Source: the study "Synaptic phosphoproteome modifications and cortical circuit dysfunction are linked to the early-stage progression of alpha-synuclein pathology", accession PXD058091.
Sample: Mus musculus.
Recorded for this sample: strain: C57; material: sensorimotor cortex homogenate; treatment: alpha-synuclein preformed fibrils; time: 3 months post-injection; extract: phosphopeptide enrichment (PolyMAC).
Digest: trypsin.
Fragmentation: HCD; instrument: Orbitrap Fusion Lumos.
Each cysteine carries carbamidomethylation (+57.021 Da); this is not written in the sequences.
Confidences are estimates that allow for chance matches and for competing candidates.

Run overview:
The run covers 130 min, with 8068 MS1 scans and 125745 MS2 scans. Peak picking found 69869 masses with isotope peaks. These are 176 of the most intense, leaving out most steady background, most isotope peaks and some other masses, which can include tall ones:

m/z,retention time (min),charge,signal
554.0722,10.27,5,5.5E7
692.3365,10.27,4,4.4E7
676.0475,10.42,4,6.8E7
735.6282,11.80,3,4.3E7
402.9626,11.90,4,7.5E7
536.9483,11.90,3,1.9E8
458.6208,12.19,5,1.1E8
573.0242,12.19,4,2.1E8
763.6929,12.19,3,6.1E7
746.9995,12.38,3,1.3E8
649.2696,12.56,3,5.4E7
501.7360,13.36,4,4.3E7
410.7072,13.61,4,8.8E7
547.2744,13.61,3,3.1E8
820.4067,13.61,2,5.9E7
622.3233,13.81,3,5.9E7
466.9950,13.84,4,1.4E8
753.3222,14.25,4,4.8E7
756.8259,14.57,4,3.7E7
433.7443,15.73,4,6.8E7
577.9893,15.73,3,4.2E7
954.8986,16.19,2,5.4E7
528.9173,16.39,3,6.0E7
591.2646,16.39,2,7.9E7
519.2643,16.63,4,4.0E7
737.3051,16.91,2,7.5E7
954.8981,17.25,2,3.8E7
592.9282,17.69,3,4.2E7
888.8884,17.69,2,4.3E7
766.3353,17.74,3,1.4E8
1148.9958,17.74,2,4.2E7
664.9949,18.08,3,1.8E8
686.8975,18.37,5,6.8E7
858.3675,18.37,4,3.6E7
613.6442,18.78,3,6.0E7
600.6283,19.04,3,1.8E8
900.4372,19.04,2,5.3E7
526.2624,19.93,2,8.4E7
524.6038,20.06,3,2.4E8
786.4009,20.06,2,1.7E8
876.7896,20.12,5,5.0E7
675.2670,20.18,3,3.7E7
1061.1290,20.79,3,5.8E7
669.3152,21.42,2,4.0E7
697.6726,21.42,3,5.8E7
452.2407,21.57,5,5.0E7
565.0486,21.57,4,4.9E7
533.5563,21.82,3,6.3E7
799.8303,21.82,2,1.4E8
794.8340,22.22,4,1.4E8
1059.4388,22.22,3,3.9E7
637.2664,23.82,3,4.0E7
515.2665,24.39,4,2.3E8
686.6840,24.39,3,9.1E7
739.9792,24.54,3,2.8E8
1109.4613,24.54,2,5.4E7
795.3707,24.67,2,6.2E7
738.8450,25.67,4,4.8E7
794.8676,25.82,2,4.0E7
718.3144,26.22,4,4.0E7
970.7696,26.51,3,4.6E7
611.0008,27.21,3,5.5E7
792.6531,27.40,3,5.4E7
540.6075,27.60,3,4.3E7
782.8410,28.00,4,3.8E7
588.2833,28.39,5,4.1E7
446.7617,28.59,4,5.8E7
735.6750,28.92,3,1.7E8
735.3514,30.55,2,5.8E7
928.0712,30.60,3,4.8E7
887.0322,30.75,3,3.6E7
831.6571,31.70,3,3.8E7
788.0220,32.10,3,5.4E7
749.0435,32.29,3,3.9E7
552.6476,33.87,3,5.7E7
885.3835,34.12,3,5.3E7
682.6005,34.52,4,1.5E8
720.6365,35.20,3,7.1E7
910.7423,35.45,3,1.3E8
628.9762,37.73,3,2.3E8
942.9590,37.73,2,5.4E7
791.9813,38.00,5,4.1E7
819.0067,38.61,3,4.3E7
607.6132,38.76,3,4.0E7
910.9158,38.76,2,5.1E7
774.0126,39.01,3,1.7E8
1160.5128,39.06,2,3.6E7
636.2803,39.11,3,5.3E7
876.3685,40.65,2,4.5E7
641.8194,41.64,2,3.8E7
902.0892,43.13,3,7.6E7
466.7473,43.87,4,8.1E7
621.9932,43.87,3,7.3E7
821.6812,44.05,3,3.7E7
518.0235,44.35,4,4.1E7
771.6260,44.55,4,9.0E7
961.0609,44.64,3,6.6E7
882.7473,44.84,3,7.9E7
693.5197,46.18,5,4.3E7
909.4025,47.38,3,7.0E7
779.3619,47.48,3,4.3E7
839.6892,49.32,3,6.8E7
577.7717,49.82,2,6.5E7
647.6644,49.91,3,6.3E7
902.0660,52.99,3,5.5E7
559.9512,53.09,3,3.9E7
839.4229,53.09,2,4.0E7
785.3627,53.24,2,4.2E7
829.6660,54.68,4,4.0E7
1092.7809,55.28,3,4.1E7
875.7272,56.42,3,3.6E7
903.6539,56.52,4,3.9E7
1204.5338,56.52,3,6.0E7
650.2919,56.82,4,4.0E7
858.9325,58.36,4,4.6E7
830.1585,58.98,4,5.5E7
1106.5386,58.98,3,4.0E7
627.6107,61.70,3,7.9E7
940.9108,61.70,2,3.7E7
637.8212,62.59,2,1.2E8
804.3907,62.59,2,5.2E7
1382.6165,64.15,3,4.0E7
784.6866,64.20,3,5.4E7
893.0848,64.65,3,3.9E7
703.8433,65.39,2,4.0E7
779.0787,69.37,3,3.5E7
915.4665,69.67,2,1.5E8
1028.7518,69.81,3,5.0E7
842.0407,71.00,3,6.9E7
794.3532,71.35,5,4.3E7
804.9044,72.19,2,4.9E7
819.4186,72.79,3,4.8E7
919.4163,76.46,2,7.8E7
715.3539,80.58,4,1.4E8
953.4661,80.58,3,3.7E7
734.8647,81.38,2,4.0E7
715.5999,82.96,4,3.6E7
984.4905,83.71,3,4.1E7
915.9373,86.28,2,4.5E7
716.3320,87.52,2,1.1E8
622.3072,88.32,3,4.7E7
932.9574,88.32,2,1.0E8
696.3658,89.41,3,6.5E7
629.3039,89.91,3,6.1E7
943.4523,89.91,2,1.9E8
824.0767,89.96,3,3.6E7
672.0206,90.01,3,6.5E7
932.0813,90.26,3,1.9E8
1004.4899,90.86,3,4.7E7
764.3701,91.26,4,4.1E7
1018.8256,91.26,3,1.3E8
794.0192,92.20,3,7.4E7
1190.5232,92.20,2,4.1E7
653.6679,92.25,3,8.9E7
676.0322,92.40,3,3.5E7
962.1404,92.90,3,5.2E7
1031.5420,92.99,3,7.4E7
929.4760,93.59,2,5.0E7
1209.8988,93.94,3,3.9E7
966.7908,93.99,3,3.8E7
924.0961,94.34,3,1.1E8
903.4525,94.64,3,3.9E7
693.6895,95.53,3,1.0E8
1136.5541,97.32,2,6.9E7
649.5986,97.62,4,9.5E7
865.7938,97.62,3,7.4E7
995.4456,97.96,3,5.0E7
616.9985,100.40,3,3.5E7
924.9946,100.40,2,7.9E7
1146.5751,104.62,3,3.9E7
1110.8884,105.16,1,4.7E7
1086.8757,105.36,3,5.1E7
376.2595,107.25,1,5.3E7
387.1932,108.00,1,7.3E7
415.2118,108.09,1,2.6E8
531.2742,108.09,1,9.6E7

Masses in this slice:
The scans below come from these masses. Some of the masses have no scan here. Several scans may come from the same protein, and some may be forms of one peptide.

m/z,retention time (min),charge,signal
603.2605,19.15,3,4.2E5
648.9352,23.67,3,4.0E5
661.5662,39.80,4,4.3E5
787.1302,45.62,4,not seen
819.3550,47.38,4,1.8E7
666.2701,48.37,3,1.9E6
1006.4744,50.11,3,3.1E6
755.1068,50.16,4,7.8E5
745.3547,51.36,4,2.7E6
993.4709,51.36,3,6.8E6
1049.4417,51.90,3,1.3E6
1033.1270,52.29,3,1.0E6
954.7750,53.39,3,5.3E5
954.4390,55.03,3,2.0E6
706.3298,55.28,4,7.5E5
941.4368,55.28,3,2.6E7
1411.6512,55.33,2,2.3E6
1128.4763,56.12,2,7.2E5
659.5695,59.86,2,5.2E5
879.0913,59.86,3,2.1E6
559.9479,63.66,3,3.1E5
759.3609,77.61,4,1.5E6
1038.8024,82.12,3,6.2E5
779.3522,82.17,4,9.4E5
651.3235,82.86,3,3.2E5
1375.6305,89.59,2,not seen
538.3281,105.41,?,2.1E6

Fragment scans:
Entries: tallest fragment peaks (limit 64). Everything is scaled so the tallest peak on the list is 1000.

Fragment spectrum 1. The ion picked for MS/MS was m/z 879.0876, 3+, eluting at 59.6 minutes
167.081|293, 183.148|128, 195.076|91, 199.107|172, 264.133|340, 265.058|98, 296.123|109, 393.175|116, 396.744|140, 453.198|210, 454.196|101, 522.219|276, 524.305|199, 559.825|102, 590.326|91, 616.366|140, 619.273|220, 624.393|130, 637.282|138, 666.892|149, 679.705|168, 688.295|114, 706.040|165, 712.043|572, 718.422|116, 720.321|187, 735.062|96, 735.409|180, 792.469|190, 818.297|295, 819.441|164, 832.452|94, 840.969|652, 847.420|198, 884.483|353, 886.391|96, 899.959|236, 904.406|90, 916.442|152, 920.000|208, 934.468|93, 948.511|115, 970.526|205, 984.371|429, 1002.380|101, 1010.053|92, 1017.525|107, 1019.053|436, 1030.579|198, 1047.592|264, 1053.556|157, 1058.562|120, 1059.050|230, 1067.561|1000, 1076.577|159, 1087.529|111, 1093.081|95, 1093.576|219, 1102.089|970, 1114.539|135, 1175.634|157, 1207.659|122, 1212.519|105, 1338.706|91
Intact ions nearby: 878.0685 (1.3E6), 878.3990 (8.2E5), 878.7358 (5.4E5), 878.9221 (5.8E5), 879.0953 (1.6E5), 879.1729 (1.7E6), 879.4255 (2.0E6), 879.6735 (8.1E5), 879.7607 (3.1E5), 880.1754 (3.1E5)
Peak annotations:
- 718.422: y6
- 948.511: y8
- 1076.577: y9
- 1175.634: y10
- 1338.706: y11
- 899.959: y15^2+
- 1058.562: y9-H2O
- 934.468: y16-H3PO4^2+
- 1087.529: y18-NH3^2+
Leading candidate: SGAQTPKS(ph)PPEHYVQETPLVFSR
Reliability: medium, 75%
Competing matches: S(ph)GAQTPKSPPEHYVQETPLVFSR (very low, 10%); SGAQT(ph)PKSPPEHYVQETPLVFSR (very low, 5%)
The site of the modification is ambiguous.
Source protein: Adenomatous polyposis coli protein (Apc, Q61315)

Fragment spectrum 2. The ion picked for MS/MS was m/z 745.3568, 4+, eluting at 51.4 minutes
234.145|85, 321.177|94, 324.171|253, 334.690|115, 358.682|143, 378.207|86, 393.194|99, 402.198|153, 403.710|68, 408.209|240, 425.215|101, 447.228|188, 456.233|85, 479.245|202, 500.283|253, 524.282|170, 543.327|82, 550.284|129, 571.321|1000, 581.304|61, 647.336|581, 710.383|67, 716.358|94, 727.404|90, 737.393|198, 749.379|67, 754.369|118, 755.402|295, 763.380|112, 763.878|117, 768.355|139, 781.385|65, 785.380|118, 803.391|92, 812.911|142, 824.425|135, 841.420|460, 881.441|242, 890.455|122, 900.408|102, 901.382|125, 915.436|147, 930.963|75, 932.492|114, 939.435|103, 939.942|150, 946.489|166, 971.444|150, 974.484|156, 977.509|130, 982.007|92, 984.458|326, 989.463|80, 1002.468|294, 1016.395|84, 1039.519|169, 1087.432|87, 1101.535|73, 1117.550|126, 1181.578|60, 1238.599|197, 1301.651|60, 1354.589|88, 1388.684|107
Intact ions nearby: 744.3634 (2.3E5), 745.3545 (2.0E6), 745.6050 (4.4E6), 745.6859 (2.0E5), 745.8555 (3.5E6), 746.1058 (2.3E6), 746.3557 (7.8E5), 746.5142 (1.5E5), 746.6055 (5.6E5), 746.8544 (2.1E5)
Peak annotations:
- 234.145: y2
- 321.177: y3
- 408.209: y4
- 479.245: y5
- 550.284: y6
- 647.336: y7
- 324.171: y7^2+
- 1016.395: y10
- 1087.432: y11
- 1354.589: y14
- 939.435: y19^2+
- 500.283: b4
- 571.321: b5
- 334.690: b6^2+
- 755.402: b7
- 378.207: b7^2+
- 915.436: b8
- 1002.468: b9
- 1101.535: b10
- 1301.651: b12
- 1388.684: b13
- 763.380: b14^2+
- 812.911: b15^2+
- 841.420: b16^2+
- 946.489: b18^2+
- 982.007: b19^2+
- 1039.519: b20^2+
- 716.358: y8-H3PO4
- 358.682: y8-H3PO4^2+
- 803.391: y9-H3PO4
- 402.198: y9-H3PO4^2+
- 989.463: y11-H3PO4
- 890.455: y19-H3PO4^2+
- 737.393: b7-H2O
- 984.458: b9-H2O
- 754.369: b14-H2O^2+
- 881.441: b17-NH3^2+
- 1117.550: b22-H3PO4^2+
- 543.327: a5
- 425.215: SISH internal
- 763.878: b14^2+ isotope
- 939.942: y19^2+ isotope
Leading candidate: RLTEAPSCSVSISHVGPIADSS(ph)PAASSSK
Reliability: fairly high, 95%
Competing matches: none in contention
Source protein: PHD finger protein 24 (Phf24, Q80TL4)

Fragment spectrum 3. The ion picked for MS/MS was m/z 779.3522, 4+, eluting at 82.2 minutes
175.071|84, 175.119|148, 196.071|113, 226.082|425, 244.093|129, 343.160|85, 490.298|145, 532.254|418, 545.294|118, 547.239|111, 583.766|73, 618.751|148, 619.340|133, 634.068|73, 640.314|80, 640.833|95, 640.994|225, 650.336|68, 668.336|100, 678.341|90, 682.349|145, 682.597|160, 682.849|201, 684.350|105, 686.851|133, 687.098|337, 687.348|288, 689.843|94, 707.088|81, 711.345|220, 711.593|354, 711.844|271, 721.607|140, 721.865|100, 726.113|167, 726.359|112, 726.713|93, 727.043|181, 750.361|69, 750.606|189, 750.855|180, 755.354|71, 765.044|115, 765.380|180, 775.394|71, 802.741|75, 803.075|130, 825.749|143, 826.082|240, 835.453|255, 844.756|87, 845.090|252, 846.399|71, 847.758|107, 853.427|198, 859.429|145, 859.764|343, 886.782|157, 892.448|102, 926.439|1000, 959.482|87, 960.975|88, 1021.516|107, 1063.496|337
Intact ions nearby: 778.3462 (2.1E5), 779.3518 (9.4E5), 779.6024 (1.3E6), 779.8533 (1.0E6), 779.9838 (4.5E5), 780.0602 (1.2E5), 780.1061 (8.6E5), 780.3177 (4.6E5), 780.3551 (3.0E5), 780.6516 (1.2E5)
Peak annotations:
- 175.119: y1
- 490.298: y4
- 619.340: y5
- 926.439: y7
- 1063.496: y8
- 532.254: y8^2+
- 960.975: y16^2+
- 640.994: y16^3+
- 765.044: y19^3+
- 802.741: y20^3+
- 175.071: b2
- 244.093: b3-H3PO4
- 343.160: b4-H3PO4
- 765.380: y19^3+ isotope
- 803.075: y20^3+ isotope
Leading candidate: SSS(ph)VTS(ph)IDKESRETISALHFCETLTR
Reliability: very low, 25%
Competing matches: SSS(ph)VT(ph)SIDKESRETISALHFCETLTR (very low, 10%); SSS(ph)VTSIDKESRETIS(ph)ALHFCETLTR (very low, 10%); SSSVTSIDKES(ph)RETIS(ph)ALHFCETLTR (very low, 5%)
The site of the modification is ambiguous.
Source protein: Syntaxin-binding protein 5 (Stxbp5, Q8K400), if the peptide is right

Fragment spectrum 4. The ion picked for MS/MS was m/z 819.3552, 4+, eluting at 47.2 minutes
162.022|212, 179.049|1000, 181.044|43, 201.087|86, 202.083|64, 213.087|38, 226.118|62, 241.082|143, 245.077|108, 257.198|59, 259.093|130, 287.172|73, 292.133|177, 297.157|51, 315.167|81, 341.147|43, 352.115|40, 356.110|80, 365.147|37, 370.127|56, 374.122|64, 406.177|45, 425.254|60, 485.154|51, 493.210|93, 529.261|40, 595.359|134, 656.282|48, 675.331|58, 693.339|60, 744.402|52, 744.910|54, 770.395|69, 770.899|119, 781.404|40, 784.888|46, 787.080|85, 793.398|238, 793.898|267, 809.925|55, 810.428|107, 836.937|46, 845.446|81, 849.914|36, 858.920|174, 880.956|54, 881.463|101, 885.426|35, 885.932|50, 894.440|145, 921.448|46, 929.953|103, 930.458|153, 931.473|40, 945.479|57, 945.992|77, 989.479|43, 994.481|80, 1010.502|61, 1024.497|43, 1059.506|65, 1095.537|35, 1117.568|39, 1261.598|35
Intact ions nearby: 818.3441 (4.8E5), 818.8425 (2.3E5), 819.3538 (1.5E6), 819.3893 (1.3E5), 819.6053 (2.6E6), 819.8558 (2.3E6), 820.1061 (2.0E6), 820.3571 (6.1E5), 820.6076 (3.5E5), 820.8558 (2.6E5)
Peak annotations:
- 179.049: y1
- 292.133: y2
- 406.177: y4
- 493.210: y5
- 656.282: y6
- 257.198: b2
- 693.339: b6
- 989.479: b9
- 1117.568: b10
- 793.398: b16^2+
- 529.261: b16^3+
- 858.920: b17^2+
- 894.440: b18^2+
- 929.953: b19^2+
- 994.481: b20^2+
- 595.359: b6-H3PO4
- 675.331: b6-H2O
- 744.402: b16-H3PO4^2+
- 784.888: b16-NH3^2+
- 809.925: b17-H3PO4^2+
- 849.914: b17-H2O^2+
- 845.446: b18-H3PO4^2+
- 885.426: b18-H2O^2+
- 885.932: b18-NH3^2+
- 880.956: b19-H3PO4^2+
- 921.448: b19-NH3^2+
- 945.479: b20-H3PO4^2+
- 201.087: AE internal
- 202.083: SGG internal
- 213.087: PD internal
- 226.118: PQ internal
- 241.082: EE-H2O internal
- 245.077: ED internal
- 259.093: EE internal
- 297.157: PQA internal
- 315.167: SGGL internal
- 341.147: PDGA internal
- 356.110: EED-H2O internal
- 365.147: YSGG internal
- 374.122: EED internal
- 425.254: PQAK internal
- 744.910: b16-H3PO4^2+ isotope
- 793.898: b16^2+ isotope
- 810.428: b17-H3PO4^2+ isotope
- 881.463: b19-H3PO4^2+ isotope
- 930.458: b19^2+ isotope
Leading candidate: KKS(ph)PATPQAKPDGAAGMAAEEEEDEYSGGLC
Reliability: medium, 80%
Competing matches: KKSPAT(ph)PQAKPDGAAGMAAEEEEDEYSGGLC (very low, 10%)
The site of the modification is ambiguous.
Source protein: Gamma-soluble NSF attachment protein (Napg, Q9CWZ7)

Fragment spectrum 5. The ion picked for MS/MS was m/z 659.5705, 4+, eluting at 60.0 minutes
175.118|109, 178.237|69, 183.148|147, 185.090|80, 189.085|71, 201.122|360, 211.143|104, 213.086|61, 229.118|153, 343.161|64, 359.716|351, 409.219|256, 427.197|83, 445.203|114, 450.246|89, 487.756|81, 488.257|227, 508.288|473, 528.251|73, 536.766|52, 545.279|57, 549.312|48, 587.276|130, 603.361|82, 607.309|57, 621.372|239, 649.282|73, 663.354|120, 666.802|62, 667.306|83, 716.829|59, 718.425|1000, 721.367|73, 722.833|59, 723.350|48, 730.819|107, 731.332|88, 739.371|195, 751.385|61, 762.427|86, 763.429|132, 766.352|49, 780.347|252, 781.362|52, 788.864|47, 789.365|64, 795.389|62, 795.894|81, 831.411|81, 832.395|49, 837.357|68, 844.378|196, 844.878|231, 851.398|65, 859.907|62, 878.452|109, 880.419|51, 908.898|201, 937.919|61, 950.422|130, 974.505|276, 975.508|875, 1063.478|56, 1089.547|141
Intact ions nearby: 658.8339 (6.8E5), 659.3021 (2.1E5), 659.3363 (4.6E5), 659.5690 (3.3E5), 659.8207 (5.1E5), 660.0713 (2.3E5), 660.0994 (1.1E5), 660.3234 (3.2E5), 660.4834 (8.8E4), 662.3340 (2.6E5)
Peak annotations:
- 175.118: y1
- 409.219: y3
- 508.288: y4
- 621.372: y5
- 718.425: y6
- 359.716: y6^2+
- 445.203: b5
- 837.357: b8
- 649.282: b12^2+
- 730.819: b13^2+
- 780.347: b14^2+
- 844.378: b15^2+
- 908.898: b16^2+
- 603.361: y5-H2O
- 427.197: b5-H2O
- 739.371: b8-H3PO4
- 795.389: b15-H3PO4^2+
- 859.907: b16-H3PO4^2+
- 950.422: b17-H2O^2+
- 183.148: PL-CO internal
- 211.143: PL internal
- 723.350: PPEHYV internal
- 795.894: b15-H3PO4^2+ isotope
- 844.878: b15^2+ isotope
Leading candidate: SGAQTPKS(ph)PPEHYVQETPLVFSR
Reliability: medium, 75%
Competing matches: SGAQT(ph)PKSPPEHYVQETPLVFSR (very low, 20%)
The site of the modification is ambiguous.
Source protein: Adenomatous polyposis coli protein (Apc, Q61315)
Likely interfering peptide: DLNPDVNVFQR [z=2] - b2 229.118, b3 343.161, y3 450.246, y4 549.312, y5 663.354, y6 762.427, y8 974.505

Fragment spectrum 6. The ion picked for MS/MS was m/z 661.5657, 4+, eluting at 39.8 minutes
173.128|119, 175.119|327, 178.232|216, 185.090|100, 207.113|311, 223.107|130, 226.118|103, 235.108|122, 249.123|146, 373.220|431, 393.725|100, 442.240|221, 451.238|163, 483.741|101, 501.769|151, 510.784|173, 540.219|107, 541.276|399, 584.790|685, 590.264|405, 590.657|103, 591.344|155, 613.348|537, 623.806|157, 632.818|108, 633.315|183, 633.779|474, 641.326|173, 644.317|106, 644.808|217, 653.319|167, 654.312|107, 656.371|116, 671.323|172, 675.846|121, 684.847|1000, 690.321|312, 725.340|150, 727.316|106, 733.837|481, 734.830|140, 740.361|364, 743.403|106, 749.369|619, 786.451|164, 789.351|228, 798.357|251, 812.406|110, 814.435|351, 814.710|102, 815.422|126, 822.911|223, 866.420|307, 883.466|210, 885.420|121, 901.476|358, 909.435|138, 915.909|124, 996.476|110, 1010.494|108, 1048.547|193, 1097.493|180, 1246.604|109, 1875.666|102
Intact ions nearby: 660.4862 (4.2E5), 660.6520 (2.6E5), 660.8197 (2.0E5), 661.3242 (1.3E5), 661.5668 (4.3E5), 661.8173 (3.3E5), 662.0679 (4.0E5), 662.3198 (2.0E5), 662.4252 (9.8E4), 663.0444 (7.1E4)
Peak annotations:
- 175.119: y1
- 373.220: y3
- 540.219: y4
- 590.264: y10^2+
- 633.779: y11^2+
- 690.321: y12^2+
- 733.837: y13^2+
- 798.357: y14^2+
- 656.371: b5
- 743.403: b6
- 814.435: b7
- 901.476: b8
- 451.238: b8^2+
- 1048.547: b9
- 632.818: b11^2+
- 442.240: y4-H3PO4
- 654.312: y6-H3PO4
- 541.276: y10-H3PO4^2+
- 584.790: y11-H3PO4^2+
- 641.326: y12-H3PO4^2+
- 684.847: y13-H3PO4^2+
- 749.369: y14-H3PO4^2+
- 789.351: y14-H2O^2+
- 822.911: y15-H3PO4^2+
- 866.420: y16-H3PO4^2+
- 883.466: b8-H2O
- 1246.604: b11-H2O
- 623.806: b11-H2O^2+
- 786.451: a7
- 207.113: SF-CO internal
- 235.108: SF internal
Leading candidate: RKLEESASFESLSPSSRPDS(ph)PTR
Reliability: high, 99%
Competing matches: none in contention
Source protein: Adenomatous polyposis coli protein (Apc, Q61315)

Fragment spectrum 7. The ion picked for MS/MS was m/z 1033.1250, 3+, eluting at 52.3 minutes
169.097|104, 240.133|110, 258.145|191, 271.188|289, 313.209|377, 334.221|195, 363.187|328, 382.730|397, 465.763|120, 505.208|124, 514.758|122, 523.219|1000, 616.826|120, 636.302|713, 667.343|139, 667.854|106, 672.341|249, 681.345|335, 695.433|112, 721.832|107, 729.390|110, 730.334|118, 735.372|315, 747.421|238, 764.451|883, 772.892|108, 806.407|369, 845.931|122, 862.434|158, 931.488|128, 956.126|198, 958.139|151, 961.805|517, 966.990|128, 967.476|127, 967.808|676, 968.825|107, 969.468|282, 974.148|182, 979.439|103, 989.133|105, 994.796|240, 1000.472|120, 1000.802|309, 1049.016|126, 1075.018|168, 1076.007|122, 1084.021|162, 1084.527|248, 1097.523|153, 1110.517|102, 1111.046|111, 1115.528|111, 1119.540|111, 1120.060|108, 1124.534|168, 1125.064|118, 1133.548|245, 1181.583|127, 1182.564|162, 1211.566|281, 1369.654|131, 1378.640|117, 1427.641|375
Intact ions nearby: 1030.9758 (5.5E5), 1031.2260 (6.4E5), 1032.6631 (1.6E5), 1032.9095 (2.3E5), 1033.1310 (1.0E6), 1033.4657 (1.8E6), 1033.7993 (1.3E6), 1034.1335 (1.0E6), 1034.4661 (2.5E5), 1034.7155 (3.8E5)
Peak annotations:
- 363.187: y3
- 523.219: y4
- 636.302: y5
- 735.372: y6
- 806.407: y7
- 969.468: y8
- 1097.523: y9
- 1211.566: y10
- 1427.641: y12
- 313.209: b2
- 695.433: b6
- 862.434: b7
- 258.145: y2-H2O
- 505.208: y4-H2O
- 764.451: b7-H3PO4
- 382.730: b7-H3PO4^2+
- 514.758: b9-H3PO4^2+
- 1115.528: b10-H3PO4
- 730.334: b13-H3PO4^2+
- 1182.564: b21-H3PO4^2+
- 1000.472: precursor-H3PO4^3+
- 1000.802: precursor-H3PO4^3+ isotope
Leading candidate: RRPVSVS(ph)PS(ph)SSQEISENQYAVICSEK
Reliability: low, 50%
Competing matches: RRPVSVS(ph)PSSS(ph)QEISENQYAVICSEK (very low, 30%); RRPVSVS(ph)PSS(ph)SQEISENQYAVICSEK (very low, 15%)
The site of the modification is ambiguous.
Source protein: Syntaxin-binding protein 5 (Stxbp5, Q8K400)

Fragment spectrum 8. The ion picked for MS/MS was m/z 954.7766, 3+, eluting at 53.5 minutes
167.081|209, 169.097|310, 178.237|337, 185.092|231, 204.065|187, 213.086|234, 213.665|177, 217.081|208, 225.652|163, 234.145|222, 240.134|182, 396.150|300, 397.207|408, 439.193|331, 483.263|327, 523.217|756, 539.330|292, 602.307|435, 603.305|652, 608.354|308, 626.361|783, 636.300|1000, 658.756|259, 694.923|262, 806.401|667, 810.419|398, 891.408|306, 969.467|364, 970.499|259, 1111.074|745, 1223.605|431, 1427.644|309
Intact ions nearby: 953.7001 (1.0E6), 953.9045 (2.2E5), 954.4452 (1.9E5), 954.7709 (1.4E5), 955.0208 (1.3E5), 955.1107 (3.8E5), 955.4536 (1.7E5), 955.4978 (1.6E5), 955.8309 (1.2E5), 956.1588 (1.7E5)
Peak annotations:
- 523.217: y4
- 636.300: y5
- 806.401: y7
- 969.467: y8
- 1427.644: y12
- 539.330: b5
- 626.361: b6
- 608.354: b6-H2O
- 1223.605: b12-H3PO4
- 167.081: SP-H2O internal
- 185.092: SP internal
- 217.081: SE internal
Leading candidate: RPVSVSPSSS(ph)QEISENQYAVICSEK as its M+1 isotope
Reliability: very low, 30%
Competing matches: RPVSVSPSS(ph)SQEISENQYAVICSEK as its M+1 isotope (very low, 30%); RPVSVSPS(ph)SSQEISENQYAVICSEK as its M+1 isotope (very low, 25%)
The site of the modification is ambiguous.
Source protein: Syntaxin-binding protein 5 (Stxbp5, Q8K400)

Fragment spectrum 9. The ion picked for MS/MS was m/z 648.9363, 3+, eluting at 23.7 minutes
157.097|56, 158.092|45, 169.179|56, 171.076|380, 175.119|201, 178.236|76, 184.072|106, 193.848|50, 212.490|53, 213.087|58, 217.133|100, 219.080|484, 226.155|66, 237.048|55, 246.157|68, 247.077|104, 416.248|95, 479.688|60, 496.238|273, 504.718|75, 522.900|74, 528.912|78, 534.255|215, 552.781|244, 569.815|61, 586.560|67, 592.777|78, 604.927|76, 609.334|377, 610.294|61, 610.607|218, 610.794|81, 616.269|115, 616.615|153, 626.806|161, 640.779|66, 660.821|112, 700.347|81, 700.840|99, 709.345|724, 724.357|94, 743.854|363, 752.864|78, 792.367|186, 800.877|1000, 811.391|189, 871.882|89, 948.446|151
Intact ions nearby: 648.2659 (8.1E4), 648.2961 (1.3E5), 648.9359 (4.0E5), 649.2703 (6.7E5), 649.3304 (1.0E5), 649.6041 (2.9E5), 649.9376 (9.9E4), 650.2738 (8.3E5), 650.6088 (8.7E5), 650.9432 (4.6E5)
Peak annotations:
- 175.119: y1
- 246.157: y2
- 609.334: y5
- 724.357: y6
- 811.391: y7
- 948.446: y8
- 552.781: y9^2+
- 610.294: y10^2+
- 660.821: y11^2+
- 709.345: y12^2+
- 247.077: b2
- 158.092: y1-NH3
- 700.347: y12-H2O^2+
- 700.840: y12-NH3^2+
- 743.854: y13-H3PO4^2+
- 800.877: y14-H3PO4^2+
- 219.080: a2
- 616.269: precursor-H3PO4^3+
- 610.794: y10^2+ isotope
Leading candidate: DMNS(ph)PTDRHSDSYLAR
Reliability: high, 99%
Competing matches: none in contention
Source protein: SLIT-ROBO Rho GTPase-activating protein 1 (Srgap1, Q91Z69)

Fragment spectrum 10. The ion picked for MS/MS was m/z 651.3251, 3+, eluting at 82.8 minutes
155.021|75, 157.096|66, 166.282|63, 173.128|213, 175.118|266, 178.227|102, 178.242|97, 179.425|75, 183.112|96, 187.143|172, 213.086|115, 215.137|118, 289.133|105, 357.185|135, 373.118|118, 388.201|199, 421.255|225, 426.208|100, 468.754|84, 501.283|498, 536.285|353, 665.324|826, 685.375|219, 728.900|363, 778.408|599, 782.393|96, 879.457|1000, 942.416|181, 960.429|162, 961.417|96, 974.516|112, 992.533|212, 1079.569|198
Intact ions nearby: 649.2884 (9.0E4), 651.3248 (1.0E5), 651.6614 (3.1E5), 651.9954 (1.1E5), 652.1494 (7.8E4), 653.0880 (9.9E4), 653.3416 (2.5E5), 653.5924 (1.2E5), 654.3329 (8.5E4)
Peak annotations:
- 175.118: y1
- 421.255: y3
- 536.285: y4
- 665.324: y5
- 778.408: y6
- 879.457: y7
- 992.533: y8
- 1079.569: y9
- 289.133: b2
- 388.201: b3
- 501.283: b4
- 357.185: b6^2+
- 960.429: b8
- 942.416: b8-H2O
- 187.143: LT-CO internal
- 213.086: PD internal
- 215.137: LT internal
- 373.118: PDC internal
Leading candidate: CKVIPDCSLTLEDFVR
Reliability: high, 99%
Competing matches: none in contention
Source protein: PHD finger protein 24 (Phf24, Q80TL4)

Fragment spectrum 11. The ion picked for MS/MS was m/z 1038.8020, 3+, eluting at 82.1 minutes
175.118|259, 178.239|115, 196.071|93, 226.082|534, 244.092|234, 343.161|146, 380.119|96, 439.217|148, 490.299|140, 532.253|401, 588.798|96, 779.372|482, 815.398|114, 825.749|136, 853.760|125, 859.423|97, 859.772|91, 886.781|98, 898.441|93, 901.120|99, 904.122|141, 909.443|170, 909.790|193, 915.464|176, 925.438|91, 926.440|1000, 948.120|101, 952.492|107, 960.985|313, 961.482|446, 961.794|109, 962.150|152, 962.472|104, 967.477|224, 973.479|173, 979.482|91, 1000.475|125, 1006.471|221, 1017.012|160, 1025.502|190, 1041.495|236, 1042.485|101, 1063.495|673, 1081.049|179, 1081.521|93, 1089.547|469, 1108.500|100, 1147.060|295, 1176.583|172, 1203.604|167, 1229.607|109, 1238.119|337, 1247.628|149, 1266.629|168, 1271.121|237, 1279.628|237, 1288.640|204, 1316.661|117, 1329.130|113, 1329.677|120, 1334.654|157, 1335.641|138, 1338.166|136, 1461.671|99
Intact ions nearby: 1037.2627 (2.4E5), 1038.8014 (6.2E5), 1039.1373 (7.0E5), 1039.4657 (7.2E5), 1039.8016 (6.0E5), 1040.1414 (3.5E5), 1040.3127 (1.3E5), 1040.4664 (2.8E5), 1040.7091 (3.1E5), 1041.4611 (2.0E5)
Peak annotations:
- 175.118: y1
- 490.299: y4
- 779.372: y6
- 926.440: y7
- 1063.495: y8
- 532.253: y8^2+
- 1176.583: y9
- 588.798: y9^2+
- 1247.628: y10
- 1334.654: y11
- 960.985: y16^2+
- 1025.502: y17^2+
- 1089.547: y18^2+
- 1147.060: y19^2+
- 1203.604: y20^2+
- 1229.607: y10-H2O
- 1316.661: y11-H2O
- 1081.049: y18-NH3^2+
- 1238.119: y21-H3PO4^2+
- 1288.640: y22-H3PO4^2+
- 1329.130: y22-NH3^2+
- 1338.166: y23-H3PO4^2+
- 1461.671: y24-H2O^2+
- 244.092: b3-H3PO4
- 343.161: b4-H3PO4
- 961.482: y16^2+ isotope
Leading candidate: SSS(ph)VTS(ph)IDKESRETISALHFCETLTR
Reliability: very low, 35%
Competing matches: SS(ph)SVTS(ph)IDKESRETISALHFCETLTR (very low, 30%); S(ph)SSVTS(ph)IDKESRETISALHFCETLTR (very low, 25%)
The site of the modification is ambiguous.
Source protein: Syntaxin-binding protein 5 (Stxbp5, Q8K400)

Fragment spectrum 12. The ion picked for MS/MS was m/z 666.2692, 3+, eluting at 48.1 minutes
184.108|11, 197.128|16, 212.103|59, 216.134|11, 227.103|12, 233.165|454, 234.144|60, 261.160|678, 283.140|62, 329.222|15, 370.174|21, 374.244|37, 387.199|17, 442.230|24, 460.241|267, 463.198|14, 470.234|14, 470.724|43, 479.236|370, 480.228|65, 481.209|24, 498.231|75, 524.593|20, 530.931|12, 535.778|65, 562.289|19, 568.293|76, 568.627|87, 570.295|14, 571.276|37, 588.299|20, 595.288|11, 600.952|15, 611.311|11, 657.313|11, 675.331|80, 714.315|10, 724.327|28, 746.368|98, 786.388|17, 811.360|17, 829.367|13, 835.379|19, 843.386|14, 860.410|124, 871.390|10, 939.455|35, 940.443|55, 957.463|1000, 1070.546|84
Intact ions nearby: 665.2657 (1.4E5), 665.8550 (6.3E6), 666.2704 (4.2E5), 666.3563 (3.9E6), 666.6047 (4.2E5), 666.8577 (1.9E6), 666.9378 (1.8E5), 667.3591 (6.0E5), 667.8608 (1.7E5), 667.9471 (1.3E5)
Peak annotations:
- 234.144: y2
- 216.134: y2-H2O
Leading candidate: GQMKPSVESYS(ph)EDDESK as its M+1 isotope
Reliability: very low, 15%
Competing matches: GQMKPSVES(ph)YSEDDESK as its M+1 isotope (very low, 10%); GQMKPSVESY(ph)SEDDESK as its M+1 isotope (very low, 5%)
The site of the modification is ambiguous.
Source protein: Adenomatous polyposis coli protein (Apc, Q61315), if the peptide is right

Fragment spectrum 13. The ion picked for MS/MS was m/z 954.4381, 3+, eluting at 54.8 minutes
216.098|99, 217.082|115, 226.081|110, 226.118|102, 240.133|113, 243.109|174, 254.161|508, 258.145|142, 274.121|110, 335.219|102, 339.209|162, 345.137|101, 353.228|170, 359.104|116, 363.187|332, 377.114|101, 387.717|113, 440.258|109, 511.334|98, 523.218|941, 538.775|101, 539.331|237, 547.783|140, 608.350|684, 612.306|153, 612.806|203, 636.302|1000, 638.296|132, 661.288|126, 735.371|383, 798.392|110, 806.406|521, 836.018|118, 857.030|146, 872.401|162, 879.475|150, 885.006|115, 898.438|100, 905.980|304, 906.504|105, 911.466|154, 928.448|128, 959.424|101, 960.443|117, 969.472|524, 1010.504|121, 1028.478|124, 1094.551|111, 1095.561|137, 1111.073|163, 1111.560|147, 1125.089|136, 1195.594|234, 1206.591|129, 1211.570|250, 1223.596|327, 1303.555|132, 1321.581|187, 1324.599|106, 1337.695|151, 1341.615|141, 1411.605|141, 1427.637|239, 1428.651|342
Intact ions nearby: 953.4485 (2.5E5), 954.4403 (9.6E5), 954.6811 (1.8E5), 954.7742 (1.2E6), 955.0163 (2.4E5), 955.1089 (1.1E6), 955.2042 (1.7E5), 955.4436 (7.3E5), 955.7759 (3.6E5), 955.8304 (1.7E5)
Peak annotations:
- 363.187: y3
- 523.218: y4
- 636.302: y5
- 735.371: y6
- 806.406: y7
- 969.472: y8
- 1211.570: y10
- 1427.637: y12
- 254.161: b2
- 353.228: b3
- 440.258: b4
- 539.331: b5
- 1321.581: b12
- 661.288: b12^2+
- 258.145: y2-H2O
- 335.219: b3-H2O
- 608.350: b6-H3PO4
- 872.401: b8-H2O
- 879.475: b9-H3PO4
- 959.424: b9-H2O
- 1094.551: b11-H3PO4
- 547.783: b11-H3PO4^2+
- 1223.596: b12-H3PO4
- 1303.555: b12-H2O
- 612.306: b12-H3PO4^2+
- 511.334: a5
- 216.098: SQ internal
- 217.082: SE internal
- 243.109: NQ internal
- 274.121: IC internal
- 345.137: SQE internal
- 359.104: CSE-H2O internal
- 377.114: CSE internal
- 612.806: b12-H3PO4^2+ isotope
- 1095.561: b11-H3PO4 isotope
- 1428.651: y12 isotope
Leading candidate: RPVSVS(ph)PSSSQEISENQYAVICSEK
Reliability: high, 98%
Competing matches: none in contention
Source protein: Syntaxin-binding protein 5 (Stxbp5, Q8K400)

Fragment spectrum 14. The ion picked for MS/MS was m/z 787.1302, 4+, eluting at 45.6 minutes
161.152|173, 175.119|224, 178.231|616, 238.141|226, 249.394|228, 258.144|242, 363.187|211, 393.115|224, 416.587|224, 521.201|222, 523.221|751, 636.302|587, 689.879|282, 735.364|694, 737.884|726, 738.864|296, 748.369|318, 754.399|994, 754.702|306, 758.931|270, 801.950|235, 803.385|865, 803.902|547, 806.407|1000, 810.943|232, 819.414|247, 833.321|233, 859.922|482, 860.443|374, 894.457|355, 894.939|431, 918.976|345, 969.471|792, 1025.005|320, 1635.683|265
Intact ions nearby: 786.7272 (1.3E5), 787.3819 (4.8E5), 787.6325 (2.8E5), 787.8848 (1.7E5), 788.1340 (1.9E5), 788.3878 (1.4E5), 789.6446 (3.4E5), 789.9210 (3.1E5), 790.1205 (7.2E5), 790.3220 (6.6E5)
Compared with scan 13, the neutral mass is about 284.20 Da heavier. The peaks in common include that scan's y3, y4, y5, y6, y7 and y8. Moved by the same mass, divided by the ion's charge: scan 13's b12^2+ to 803.385 (b14^2+ here).
Peak annotations:
- 363.187: y3
- 523.221: y4
- 636.302: y5
- 735.364: y6
- 806.407: y7
- 969.471: y8
- 738.864: b13^2+
- 803.385: b14^2+
- 859.922: b15^2+
- 1025.005: b18^2+
- 258.144: y2-H2O
- 689.879: b13-H3PO4^2+
- 754.399: b14-H3PO4^2+
- 810.943: b15-H3PO4^2+
- 894.457: b16-H2O^2+
- 894.939: b16-NH3^2+
- 918.976: b17-H3PO4^2+
Leading candidate: KRRPVSVS(ph)PSSSQEISENQYAVICSEK
Reliability: low, 60%
Competing matches: KRRPVS(ph)VSPSSSQEISENQYAVICSEK (very low, 10%); KRRPVSVSPS(ph)SSQEISENQYAVICSEK (very low, 5%); KRRPVSVSPSS(ph)SQEISENQYAVICSEK (very low, 5%)
The site of the modification is ambiguous.
Source protein: Syntaxin-binding protein 5 (Stxbp5, Q8K400)

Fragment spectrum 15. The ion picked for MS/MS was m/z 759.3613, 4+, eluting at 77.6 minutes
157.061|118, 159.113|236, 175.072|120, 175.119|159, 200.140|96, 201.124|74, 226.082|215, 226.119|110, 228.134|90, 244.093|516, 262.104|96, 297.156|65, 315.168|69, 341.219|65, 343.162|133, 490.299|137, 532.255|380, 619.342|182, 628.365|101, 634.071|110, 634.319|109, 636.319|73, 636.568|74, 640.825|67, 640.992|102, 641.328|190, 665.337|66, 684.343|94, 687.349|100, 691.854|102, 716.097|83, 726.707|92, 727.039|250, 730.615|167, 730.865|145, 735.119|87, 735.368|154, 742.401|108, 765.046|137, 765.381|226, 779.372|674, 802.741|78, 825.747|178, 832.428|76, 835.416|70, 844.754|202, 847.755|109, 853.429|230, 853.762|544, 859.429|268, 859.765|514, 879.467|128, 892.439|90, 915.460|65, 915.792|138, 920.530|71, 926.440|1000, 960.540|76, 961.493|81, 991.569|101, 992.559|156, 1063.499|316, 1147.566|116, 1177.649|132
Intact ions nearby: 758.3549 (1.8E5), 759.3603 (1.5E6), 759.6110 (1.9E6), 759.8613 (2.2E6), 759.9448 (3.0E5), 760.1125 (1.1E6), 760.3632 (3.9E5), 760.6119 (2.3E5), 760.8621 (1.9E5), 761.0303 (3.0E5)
Peak annotations:
- 175.119: y1
- 490.299: y4
- 619.342: y5
- 779.372: y6
- 926.440: y7
- 1063.499: y8
- 532.255: y8^2+
- 175.072: b2
- 262.104: b3
- 157.061: b2-H2O
- 244.093: b3-H2O
- 343.162: b4-H2O
Leading candidate: SSSVTSIDKESRETIS(ph)ALHFCETLTR
Reliability: low, 40%
Competing matches: SSSVTSIDKESRET(ph)ISALHFCETLTR (very low, 15%); SSSVTSIDKES(ph)RETISALHFCETLTR (very low, 15%); SSSVTS(ph)IDKESRETISALHFCETLTR (very low, 15%)
The site of the modification is ambiguous.
Source protein: Syntaxin-binding protein 5 (Stxbp5, Q8K400)

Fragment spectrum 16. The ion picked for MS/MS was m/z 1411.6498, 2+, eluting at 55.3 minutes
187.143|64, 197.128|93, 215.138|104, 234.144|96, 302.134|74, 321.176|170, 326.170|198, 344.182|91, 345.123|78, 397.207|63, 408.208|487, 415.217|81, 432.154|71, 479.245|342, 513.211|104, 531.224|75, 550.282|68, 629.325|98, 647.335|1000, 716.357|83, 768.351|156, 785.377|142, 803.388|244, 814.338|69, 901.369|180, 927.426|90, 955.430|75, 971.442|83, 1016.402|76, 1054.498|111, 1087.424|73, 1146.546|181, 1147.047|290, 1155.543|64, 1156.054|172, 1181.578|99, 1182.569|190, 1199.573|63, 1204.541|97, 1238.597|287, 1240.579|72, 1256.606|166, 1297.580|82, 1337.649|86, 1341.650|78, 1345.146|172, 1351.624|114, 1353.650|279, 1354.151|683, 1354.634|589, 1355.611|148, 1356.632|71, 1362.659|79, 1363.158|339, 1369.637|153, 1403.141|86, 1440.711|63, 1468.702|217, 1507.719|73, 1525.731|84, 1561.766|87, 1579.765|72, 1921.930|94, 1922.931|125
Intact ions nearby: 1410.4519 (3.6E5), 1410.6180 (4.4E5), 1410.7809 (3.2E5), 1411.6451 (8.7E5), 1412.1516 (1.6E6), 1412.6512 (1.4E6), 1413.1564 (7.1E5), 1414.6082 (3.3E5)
Relative to scan 2, this peptide measures about 156.11 Da lighter. Shared peaks include that scan's y2, y3, y4, y5, y6, y7, y10 and y11. Shifted by that mass: scan 2's b5 to 415.217 (b4 here).
Peak annotations:
- 234.144: y2
- 321.176: y3
- 408.208: y4
- 479.245: y5
- 550.282: y6
- 647.335: y7
- 814.338: y8
- 901.369: y9
- 1016.402: y10
- 1087.424: y11
- 1297.580: y13
- 1204.541: y24^2+
- 215.138: b2
- 344.182: b3
- 415.217: b4
- 1369.637: b13
- 1468.702: b14
- 1525.731: b15
- 1921.930: b19
- 629.325: y7-H2O
- 716.357: y8-H3PO4
- 803.388: y9-H3PO4
- 1256.606: y14-H3PO4
- 1579.765: y17-H3PO4
- 1155.543: y24-H3PO4^2+
- 197.128: b2-H2O
- 326.170: b3-H2O
- 397.207: b4-H2O
- 927.426: b9-H2O
- 1351.624: b13-H2O
- 1507.719: b15-H2O
- 187.143: a2
- 1341.650: a13
- 1440.711: a14
- 1362.659: precursor-H3PO4^2+
- 1403.141: precursor-NH3^2+
- 302.134: TEA internal
- 345.123: PSC internal
- 432.154: PSCS internal
- 531.224: PSCSV internal
- 1156.054: y24-H3PO4^2+ isotope
- 1922.931: b19 isotope
Leading candidate: LTEAPSCSVSISHVGPIADSS(ph)PAASSSK
Reliability: high, 98%
Competing matches: none in contention
Source protein: PHD finger protein 24 (Phf24, Q80TL4)

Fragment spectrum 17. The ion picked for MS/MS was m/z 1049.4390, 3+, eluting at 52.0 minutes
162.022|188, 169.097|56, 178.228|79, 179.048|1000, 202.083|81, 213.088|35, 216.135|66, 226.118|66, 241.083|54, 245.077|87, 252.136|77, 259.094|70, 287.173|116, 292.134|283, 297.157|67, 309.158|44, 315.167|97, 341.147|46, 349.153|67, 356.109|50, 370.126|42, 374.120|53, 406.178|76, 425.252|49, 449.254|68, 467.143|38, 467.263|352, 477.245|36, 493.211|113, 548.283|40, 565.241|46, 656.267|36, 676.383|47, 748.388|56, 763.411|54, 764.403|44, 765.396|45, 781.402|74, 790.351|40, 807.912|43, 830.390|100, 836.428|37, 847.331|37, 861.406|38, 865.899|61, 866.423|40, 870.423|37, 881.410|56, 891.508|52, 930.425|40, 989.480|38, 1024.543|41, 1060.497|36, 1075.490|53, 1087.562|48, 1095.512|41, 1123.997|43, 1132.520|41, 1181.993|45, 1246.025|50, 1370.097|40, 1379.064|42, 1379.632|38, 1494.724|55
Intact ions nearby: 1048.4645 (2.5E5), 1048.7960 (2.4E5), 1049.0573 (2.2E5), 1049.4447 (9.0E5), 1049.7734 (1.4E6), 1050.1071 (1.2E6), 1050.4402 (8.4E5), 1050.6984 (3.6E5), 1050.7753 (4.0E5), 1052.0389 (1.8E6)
Peak annotations:
- 179.048: y1
- 292.134: y2
- 349.153: y3
- 406.178: y4
- 493.211: y5
- 656.267: y6
- 216.135: b2
- 565.241: b5
- 790.351: b7
- 989.480: b9
- 830.390: b17^2+
- 865.899: b18^2+
- 930.425: b19^2+
- 1123.997: b22^2+
- 1246.025: b24^2+
- 467.263: b5-H3PO4
- 763.411: b8-H3PO4
- 891.508: b9-H3PO4
- 781.402: b17-H3PO4^2+
- 1132.520: b23-H3PO4^2+
- 169.097: PA internal
- 202.083: SGG internal
- 213.088: PD internal
- 226.118: PQ internal
- 241.083: EE-H2O internal
- 245.077: ED internal
- 259.094: EE internal
- 297.157: PQA internal
- 315.167: SGGL internal
- 341.147: PDGA internal
- 356.109: EED-H2O internal
- 374.120: EED internal
- 425.252: PQAK internal
Leading candidate: KSPAT(ph)PQAKPDGAAGMAAEEEEDEYSGGLC
Reliability: medium, 75%
Competing matches: KS(ph)PATPQAKPDGAAGMAAEEEEDEYSGGLC (very low, 20%)
The site of the modification is ambiguous.
Source protein: Gamma-soluble NSF attachment protein (Napg, Q9CWZ7)

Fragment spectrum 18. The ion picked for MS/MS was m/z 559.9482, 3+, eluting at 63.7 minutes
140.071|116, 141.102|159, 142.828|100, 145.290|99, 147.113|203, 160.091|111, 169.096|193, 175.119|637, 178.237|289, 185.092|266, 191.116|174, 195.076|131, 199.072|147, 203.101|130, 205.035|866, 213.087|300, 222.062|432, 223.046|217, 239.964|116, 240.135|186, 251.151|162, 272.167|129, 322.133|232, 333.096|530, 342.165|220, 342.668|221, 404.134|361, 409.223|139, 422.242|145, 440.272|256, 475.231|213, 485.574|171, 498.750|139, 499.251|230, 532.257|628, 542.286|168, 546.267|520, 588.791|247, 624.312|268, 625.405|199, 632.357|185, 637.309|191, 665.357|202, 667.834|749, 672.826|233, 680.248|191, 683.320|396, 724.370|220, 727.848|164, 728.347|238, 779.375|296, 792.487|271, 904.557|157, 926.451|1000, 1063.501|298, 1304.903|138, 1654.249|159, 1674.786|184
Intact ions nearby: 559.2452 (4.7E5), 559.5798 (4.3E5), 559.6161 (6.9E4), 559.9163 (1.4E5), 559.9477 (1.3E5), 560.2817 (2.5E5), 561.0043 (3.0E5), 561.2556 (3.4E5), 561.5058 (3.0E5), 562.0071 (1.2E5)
Peak annotations:
- 175.119: y1
- 779.375: y6
- 926.451: y7
- 1063.501: y8
- 532.257: y8^2+
- 588.791: y9^2+
- 624.312: y10^2+
- 667.834: y11^2+
- 724.370: y12^2+
- 213.087: b2-H2O
- 203.101: a2
- 409.223: SALH internal
Leading candidate: ETISALHFCETLTR
Reliability: high, 99%
Competing matches: none in contention
Source protein: Syntaxin-binding protein 5 (Stxbp5, Q8K400)

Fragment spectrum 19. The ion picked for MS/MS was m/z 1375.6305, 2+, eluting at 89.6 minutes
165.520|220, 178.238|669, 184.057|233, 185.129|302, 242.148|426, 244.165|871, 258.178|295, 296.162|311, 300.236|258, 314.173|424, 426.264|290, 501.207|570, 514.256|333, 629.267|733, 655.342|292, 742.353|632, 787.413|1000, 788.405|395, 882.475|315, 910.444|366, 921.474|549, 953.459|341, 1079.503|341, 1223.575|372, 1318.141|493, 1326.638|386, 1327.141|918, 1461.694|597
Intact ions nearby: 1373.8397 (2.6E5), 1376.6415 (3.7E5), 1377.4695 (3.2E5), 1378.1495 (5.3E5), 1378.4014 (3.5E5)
Peak annotations:
- 244.165: y2
- 185.129: b2
- 314.173: b3
- 514.256: b5
- 742.353: b7
- 426.264: y4-H3PO4
- 655.342: y6-H3PO4
- 882.475: y8-H3PO4
- 1461.694: y13-H3PO4
- 296.162: b3-H2O
- 1326.638: precursor-H3PO4^2+
- 1327.141: precursor-H3PO4^2+ isotope
Leading candidate: ALEAELDAQHLSETFDNIDNLS(ph)PK
Reliability: fairly high, 90%
Competing matches: none in contention
Source protein: Adenomatous polyposis coli protein (Apc, Q61315)

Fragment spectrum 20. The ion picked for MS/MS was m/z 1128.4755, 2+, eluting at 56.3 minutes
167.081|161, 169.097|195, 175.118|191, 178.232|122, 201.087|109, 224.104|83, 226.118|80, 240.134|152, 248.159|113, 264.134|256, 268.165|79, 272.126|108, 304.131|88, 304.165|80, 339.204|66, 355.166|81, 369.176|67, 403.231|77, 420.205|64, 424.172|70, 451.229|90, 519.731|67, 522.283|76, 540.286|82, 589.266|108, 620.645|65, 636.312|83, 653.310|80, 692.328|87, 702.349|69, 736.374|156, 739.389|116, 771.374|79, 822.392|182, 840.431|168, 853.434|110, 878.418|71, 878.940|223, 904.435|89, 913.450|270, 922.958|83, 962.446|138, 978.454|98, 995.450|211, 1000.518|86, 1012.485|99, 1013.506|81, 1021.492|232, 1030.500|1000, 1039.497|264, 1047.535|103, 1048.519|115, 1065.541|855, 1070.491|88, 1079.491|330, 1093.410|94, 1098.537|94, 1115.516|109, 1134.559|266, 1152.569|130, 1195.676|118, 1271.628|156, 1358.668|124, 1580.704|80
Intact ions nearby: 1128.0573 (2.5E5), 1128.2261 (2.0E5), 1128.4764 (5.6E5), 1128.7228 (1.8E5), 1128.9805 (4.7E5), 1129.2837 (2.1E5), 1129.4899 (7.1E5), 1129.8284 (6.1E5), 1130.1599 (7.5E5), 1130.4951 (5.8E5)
Peak annotations:
- 175.118: y1
- 304.165: y2
- 403.231: y3
- 540.286: y4
- 739.389: y6
- 840.431: y7
- 1065.541: y9
- 522.283: y4-H2O
- 1047.535: y9-H2O
- 1048.519: y9-NH3
- 1134.559: y10-H3PO4
- 1271.628: y11-H3PO4
- 636.312: y11-H3PO4^2+
- 1358.668: y12-H3PO4
- 736.374: y13-H3PO4^2+
- 822.392: y15-H3PO4^2+
- 878.940: y16-H3PO4^2+
- 962.446: y17-H3PO4^2+
- 304.131: b3-H3PO4
- 589.266: b6-H3PO4
- 702.349: b7-H3PO4
- 1079.491: precursor-H3PO4^2+
Leading candidate: SFS(ph)LGDLSHS(ph)PQTAQHVER
Reliability: medium, 80%
Competing matches: S(ph)FSLGDLSHS(ph)PQTAQHVER (very low, 15%)
The site of the modification is ambiguous.
Source protein: Coiled-coil domain-containing protein 177 (Ccdc177, Q3UHB8)

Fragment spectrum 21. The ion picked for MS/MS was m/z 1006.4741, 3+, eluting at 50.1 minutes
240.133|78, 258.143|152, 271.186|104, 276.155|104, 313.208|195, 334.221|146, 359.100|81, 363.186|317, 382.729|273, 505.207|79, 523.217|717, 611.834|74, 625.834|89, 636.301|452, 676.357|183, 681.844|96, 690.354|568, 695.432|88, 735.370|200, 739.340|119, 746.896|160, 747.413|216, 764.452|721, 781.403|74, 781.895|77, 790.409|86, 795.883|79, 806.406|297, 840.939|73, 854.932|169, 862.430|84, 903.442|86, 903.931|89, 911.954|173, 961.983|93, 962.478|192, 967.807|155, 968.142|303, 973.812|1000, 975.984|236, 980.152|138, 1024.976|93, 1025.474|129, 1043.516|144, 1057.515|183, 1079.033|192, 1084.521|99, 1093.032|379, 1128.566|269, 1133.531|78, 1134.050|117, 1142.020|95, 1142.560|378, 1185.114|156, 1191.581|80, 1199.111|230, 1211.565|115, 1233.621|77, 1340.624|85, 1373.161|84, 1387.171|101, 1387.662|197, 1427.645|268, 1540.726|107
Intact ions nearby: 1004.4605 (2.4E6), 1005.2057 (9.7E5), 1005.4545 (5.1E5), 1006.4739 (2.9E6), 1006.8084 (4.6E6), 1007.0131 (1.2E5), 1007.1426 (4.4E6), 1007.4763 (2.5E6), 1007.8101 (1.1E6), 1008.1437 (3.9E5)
Compared with scan 13, this peptide measures about 156.11 Da heavier. Shared peaks include that scan's y3, y4, y5, y6, y7, y10 and y12. Moved by the same mass, divided by the ion's charge: scan 13's b5 to 695.432 (b6 here), b12^2+ to 739.340 (b13^2+ here).
Peak annotations:
- 276.155: y2
- 363.186: y3
- 523.217: y4
- 636.301: y5
- 735.370: y6
- 806.406: y7
- 1211.565: y10
- 1340.624: y11
- 1427.645: y12
- 1540.726: y13
- 313.208: b2
- 695.432: b6
- 862.430: b7
- 1133.531: b10
- 739.340: b13^2+
- 795.883: b14^2+
- 903.931: b16^2+
- 1024.976: b18^2+
- 1142.020: b20^2+
- 258.143: y2-H2O
- 505.207: y4-H2O
- 764.452: b7-H3PO4
- 382.729: b7-H3PO4^2+
- 625.834: b12-H3PO4^2+
- 690.354: b13-H3PO4^2+
- 746.896: b14-H3PO4^2+
- 790.409: b15-H3PO4^2+
- 854.932: b16-H3PO4^2+
- 911.954: b17-H3PO4^2+
- 975.984: b18-H3PO4^2+
- 1057.515: b19-H3PO4^2+
- 1093.032: b20-H3PO4^2+
- 1142.560: b21-H3PO4^2+
- 1199.111: b22-H3PO4^2+
- 1387.171: b25-H3PO4^2+
- 973.812: precursor-H3PO4^3+
- 1025.474: b18^2+ isotope
- 1387.662: b25-H3PO4^2+ isotope
Leading candidate: RRPVSVS(ph)PSSSQEISENQYAVICSEK
Reliability: fairly high, 95%
Competing matches: none in contention
Source protein: Syntaxin-binding protein 5 (Stxbp5, Q8K400)

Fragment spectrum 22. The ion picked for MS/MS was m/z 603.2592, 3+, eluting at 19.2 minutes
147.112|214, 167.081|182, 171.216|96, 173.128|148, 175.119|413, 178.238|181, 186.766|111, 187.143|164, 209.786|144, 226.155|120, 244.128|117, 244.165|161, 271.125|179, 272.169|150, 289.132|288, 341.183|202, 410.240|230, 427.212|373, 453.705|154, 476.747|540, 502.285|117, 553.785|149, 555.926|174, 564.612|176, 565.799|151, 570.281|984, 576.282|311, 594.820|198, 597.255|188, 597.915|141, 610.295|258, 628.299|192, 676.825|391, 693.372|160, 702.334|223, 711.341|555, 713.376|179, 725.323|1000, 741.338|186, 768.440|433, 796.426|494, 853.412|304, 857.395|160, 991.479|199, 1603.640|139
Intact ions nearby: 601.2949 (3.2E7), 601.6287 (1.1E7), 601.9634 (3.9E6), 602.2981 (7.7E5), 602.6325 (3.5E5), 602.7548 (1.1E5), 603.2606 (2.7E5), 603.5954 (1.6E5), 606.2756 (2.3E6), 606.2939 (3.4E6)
Peak annotations:
- 175.119: y1
- 610.295: y5
- 725.323: y6
- 853.412: y7
- 427.212: y7^2+
- 476.747: y8^2+
- 628.299: y11^2+
- 676.825: y12^2+
- 289.132: b2
- 711.341: y13-H3PO4^2+
- 271.125: b2-H2O
- 597.255: precursor-H2O^3+
- 244.128: KD internal
Leading candidate: CKS(ph)PTSDVKDNSFSR
Reliability: high, 99%
Competing matches: none in contention
Source protein: a variant or close relative of Syntaxin-binding protein 5 (Stxbp5, Q8K400)

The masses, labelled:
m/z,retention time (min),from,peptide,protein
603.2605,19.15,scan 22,CKS(ph)PTSDVKDNSFSR,a variant or close relative of Stxbp5
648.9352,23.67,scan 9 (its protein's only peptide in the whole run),DMNS(ph)PTDRHSDSYLAR,Srgap1 (rests on one peptide)
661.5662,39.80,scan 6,RKLEESASFESLSPSSRPDS(ph)PTR,Apc
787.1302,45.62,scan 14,KRRPVSVS(ph)PSSSQEISENQYAVICSEK (site uncertain),Stxbp5
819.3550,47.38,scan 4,KKS(ph)PATPQAKPDGAAGMAAEEEEDEYSGGLC (site uncertain),Napg
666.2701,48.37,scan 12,GQMKPSVESYS(ph)EDDESK as its M+1 isotope (only a guess),"Apc, if the peptide is right"
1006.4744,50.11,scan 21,RRPVSVS(ph)PSSSQEISENQYAVICSEK,Stxbp5
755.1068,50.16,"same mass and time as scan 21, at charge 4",RRPVSVS(ph)PSSSQEISENQYAVICSEK,Stxbp5
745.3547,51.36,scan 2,RLTEAPSCSVSISHVGPIADSS(ph)PAASSSK,Phf24
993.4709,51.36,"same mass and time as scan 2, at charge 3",RLTEAPSCSVSISHVGPIADSS(ph)PAASSSK,Phf24
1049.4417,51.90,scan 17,KSPAT(ph)PQAKPDGAAGMAAEEEEDEYSGGLC (site uncertain),Napg
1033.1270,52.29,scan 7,RRPVSVS(ph)PS(ph)SSQEISENQYAVICSEK (site uncertain),Stxbp5
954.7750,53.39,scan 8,RPVSVSPSSS(ph)QEISENQYAVICSEK as its M+1 isotope (site uncertain),Stxbp5
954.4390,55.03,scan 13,RPVSVS(ph)PSSSQEISENQYAVICSEK,Stxbp5
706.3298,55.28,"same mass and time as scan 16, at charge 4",LTEAPSCSVSISHVGPIADSS(ph)PAASSSK,Phf24
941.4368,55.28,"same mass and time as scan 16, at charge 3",LTEAPSCSVSISHVGPIADSS(ph)PAASSSK,Phf24
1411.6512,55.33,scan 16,LTEAPSCSVSISHVGPIADSS(ph)PAASSSK,Phf24
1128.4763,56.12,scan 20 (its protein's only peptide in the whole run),SFS(ph)LGDLSHS(ph)PQTAQHVER (site uncertain),Ccdc177 (rests on one peptide)
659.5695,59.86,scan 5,SGAQTPKS(ph)PPEHYVQETPLVFSR (site uncertain),Apc
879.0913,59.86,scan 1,SGAQTPKS(ph)PPEHYVQETPLVFSR (site uncertain),Apc
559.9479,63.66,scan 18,ETISALHFCETLTR,Stxbp5
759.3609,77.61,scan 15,SSSVTSIDKESRETIS(ph)ALHFCETLTR (site uncertain),Stxbp5
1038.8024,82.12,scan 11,SSS(ph)VTS(ph)IDKESRETISALHFCETLTR (site uncertain),Stxbp5
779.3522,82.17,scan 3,SSS(ph)VTS(ph)IDKESRETISALHFCETLTR (only a guess),"Stxbp5, if the peptide is right"
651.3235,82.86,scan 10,CKVIPDCSLTLEDFVR,Phf24
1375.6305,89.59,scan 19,ALEAELDAQHLSETFDNIDNLS(ph)PK,Apc
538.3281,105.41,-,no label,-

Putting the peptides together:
- Scans 1, 5, 6 and 19: 3 peptides of Adenomatous polyposis coli protein (Apc, Q61315). These scans cover residues 757-780, 1363-1385 and 2454-2476 of its 2845 residues. Scan 12 may belong here too.
- Scans 2, 10 and 16: 3 peptides of PHD finger protein 24 (Phf24, Q80TL4). These scans cover residues 210-225 and 327-355 of its 400 residues.
- Scans 4 and 17: 2 peptides of Gamma-soluble NSF attachment protein (Napg, Q9CWZ7). These scans cover residues 282-312 of its 312 residues.
- Scans 7, 8, 11, 13, 14, 15, 18, 21 and 22: 6 peptides of Syntaxin-binding protein 5 (Stxbp5, Q8K400) or of its close relatives. Scan 3 may belong here too.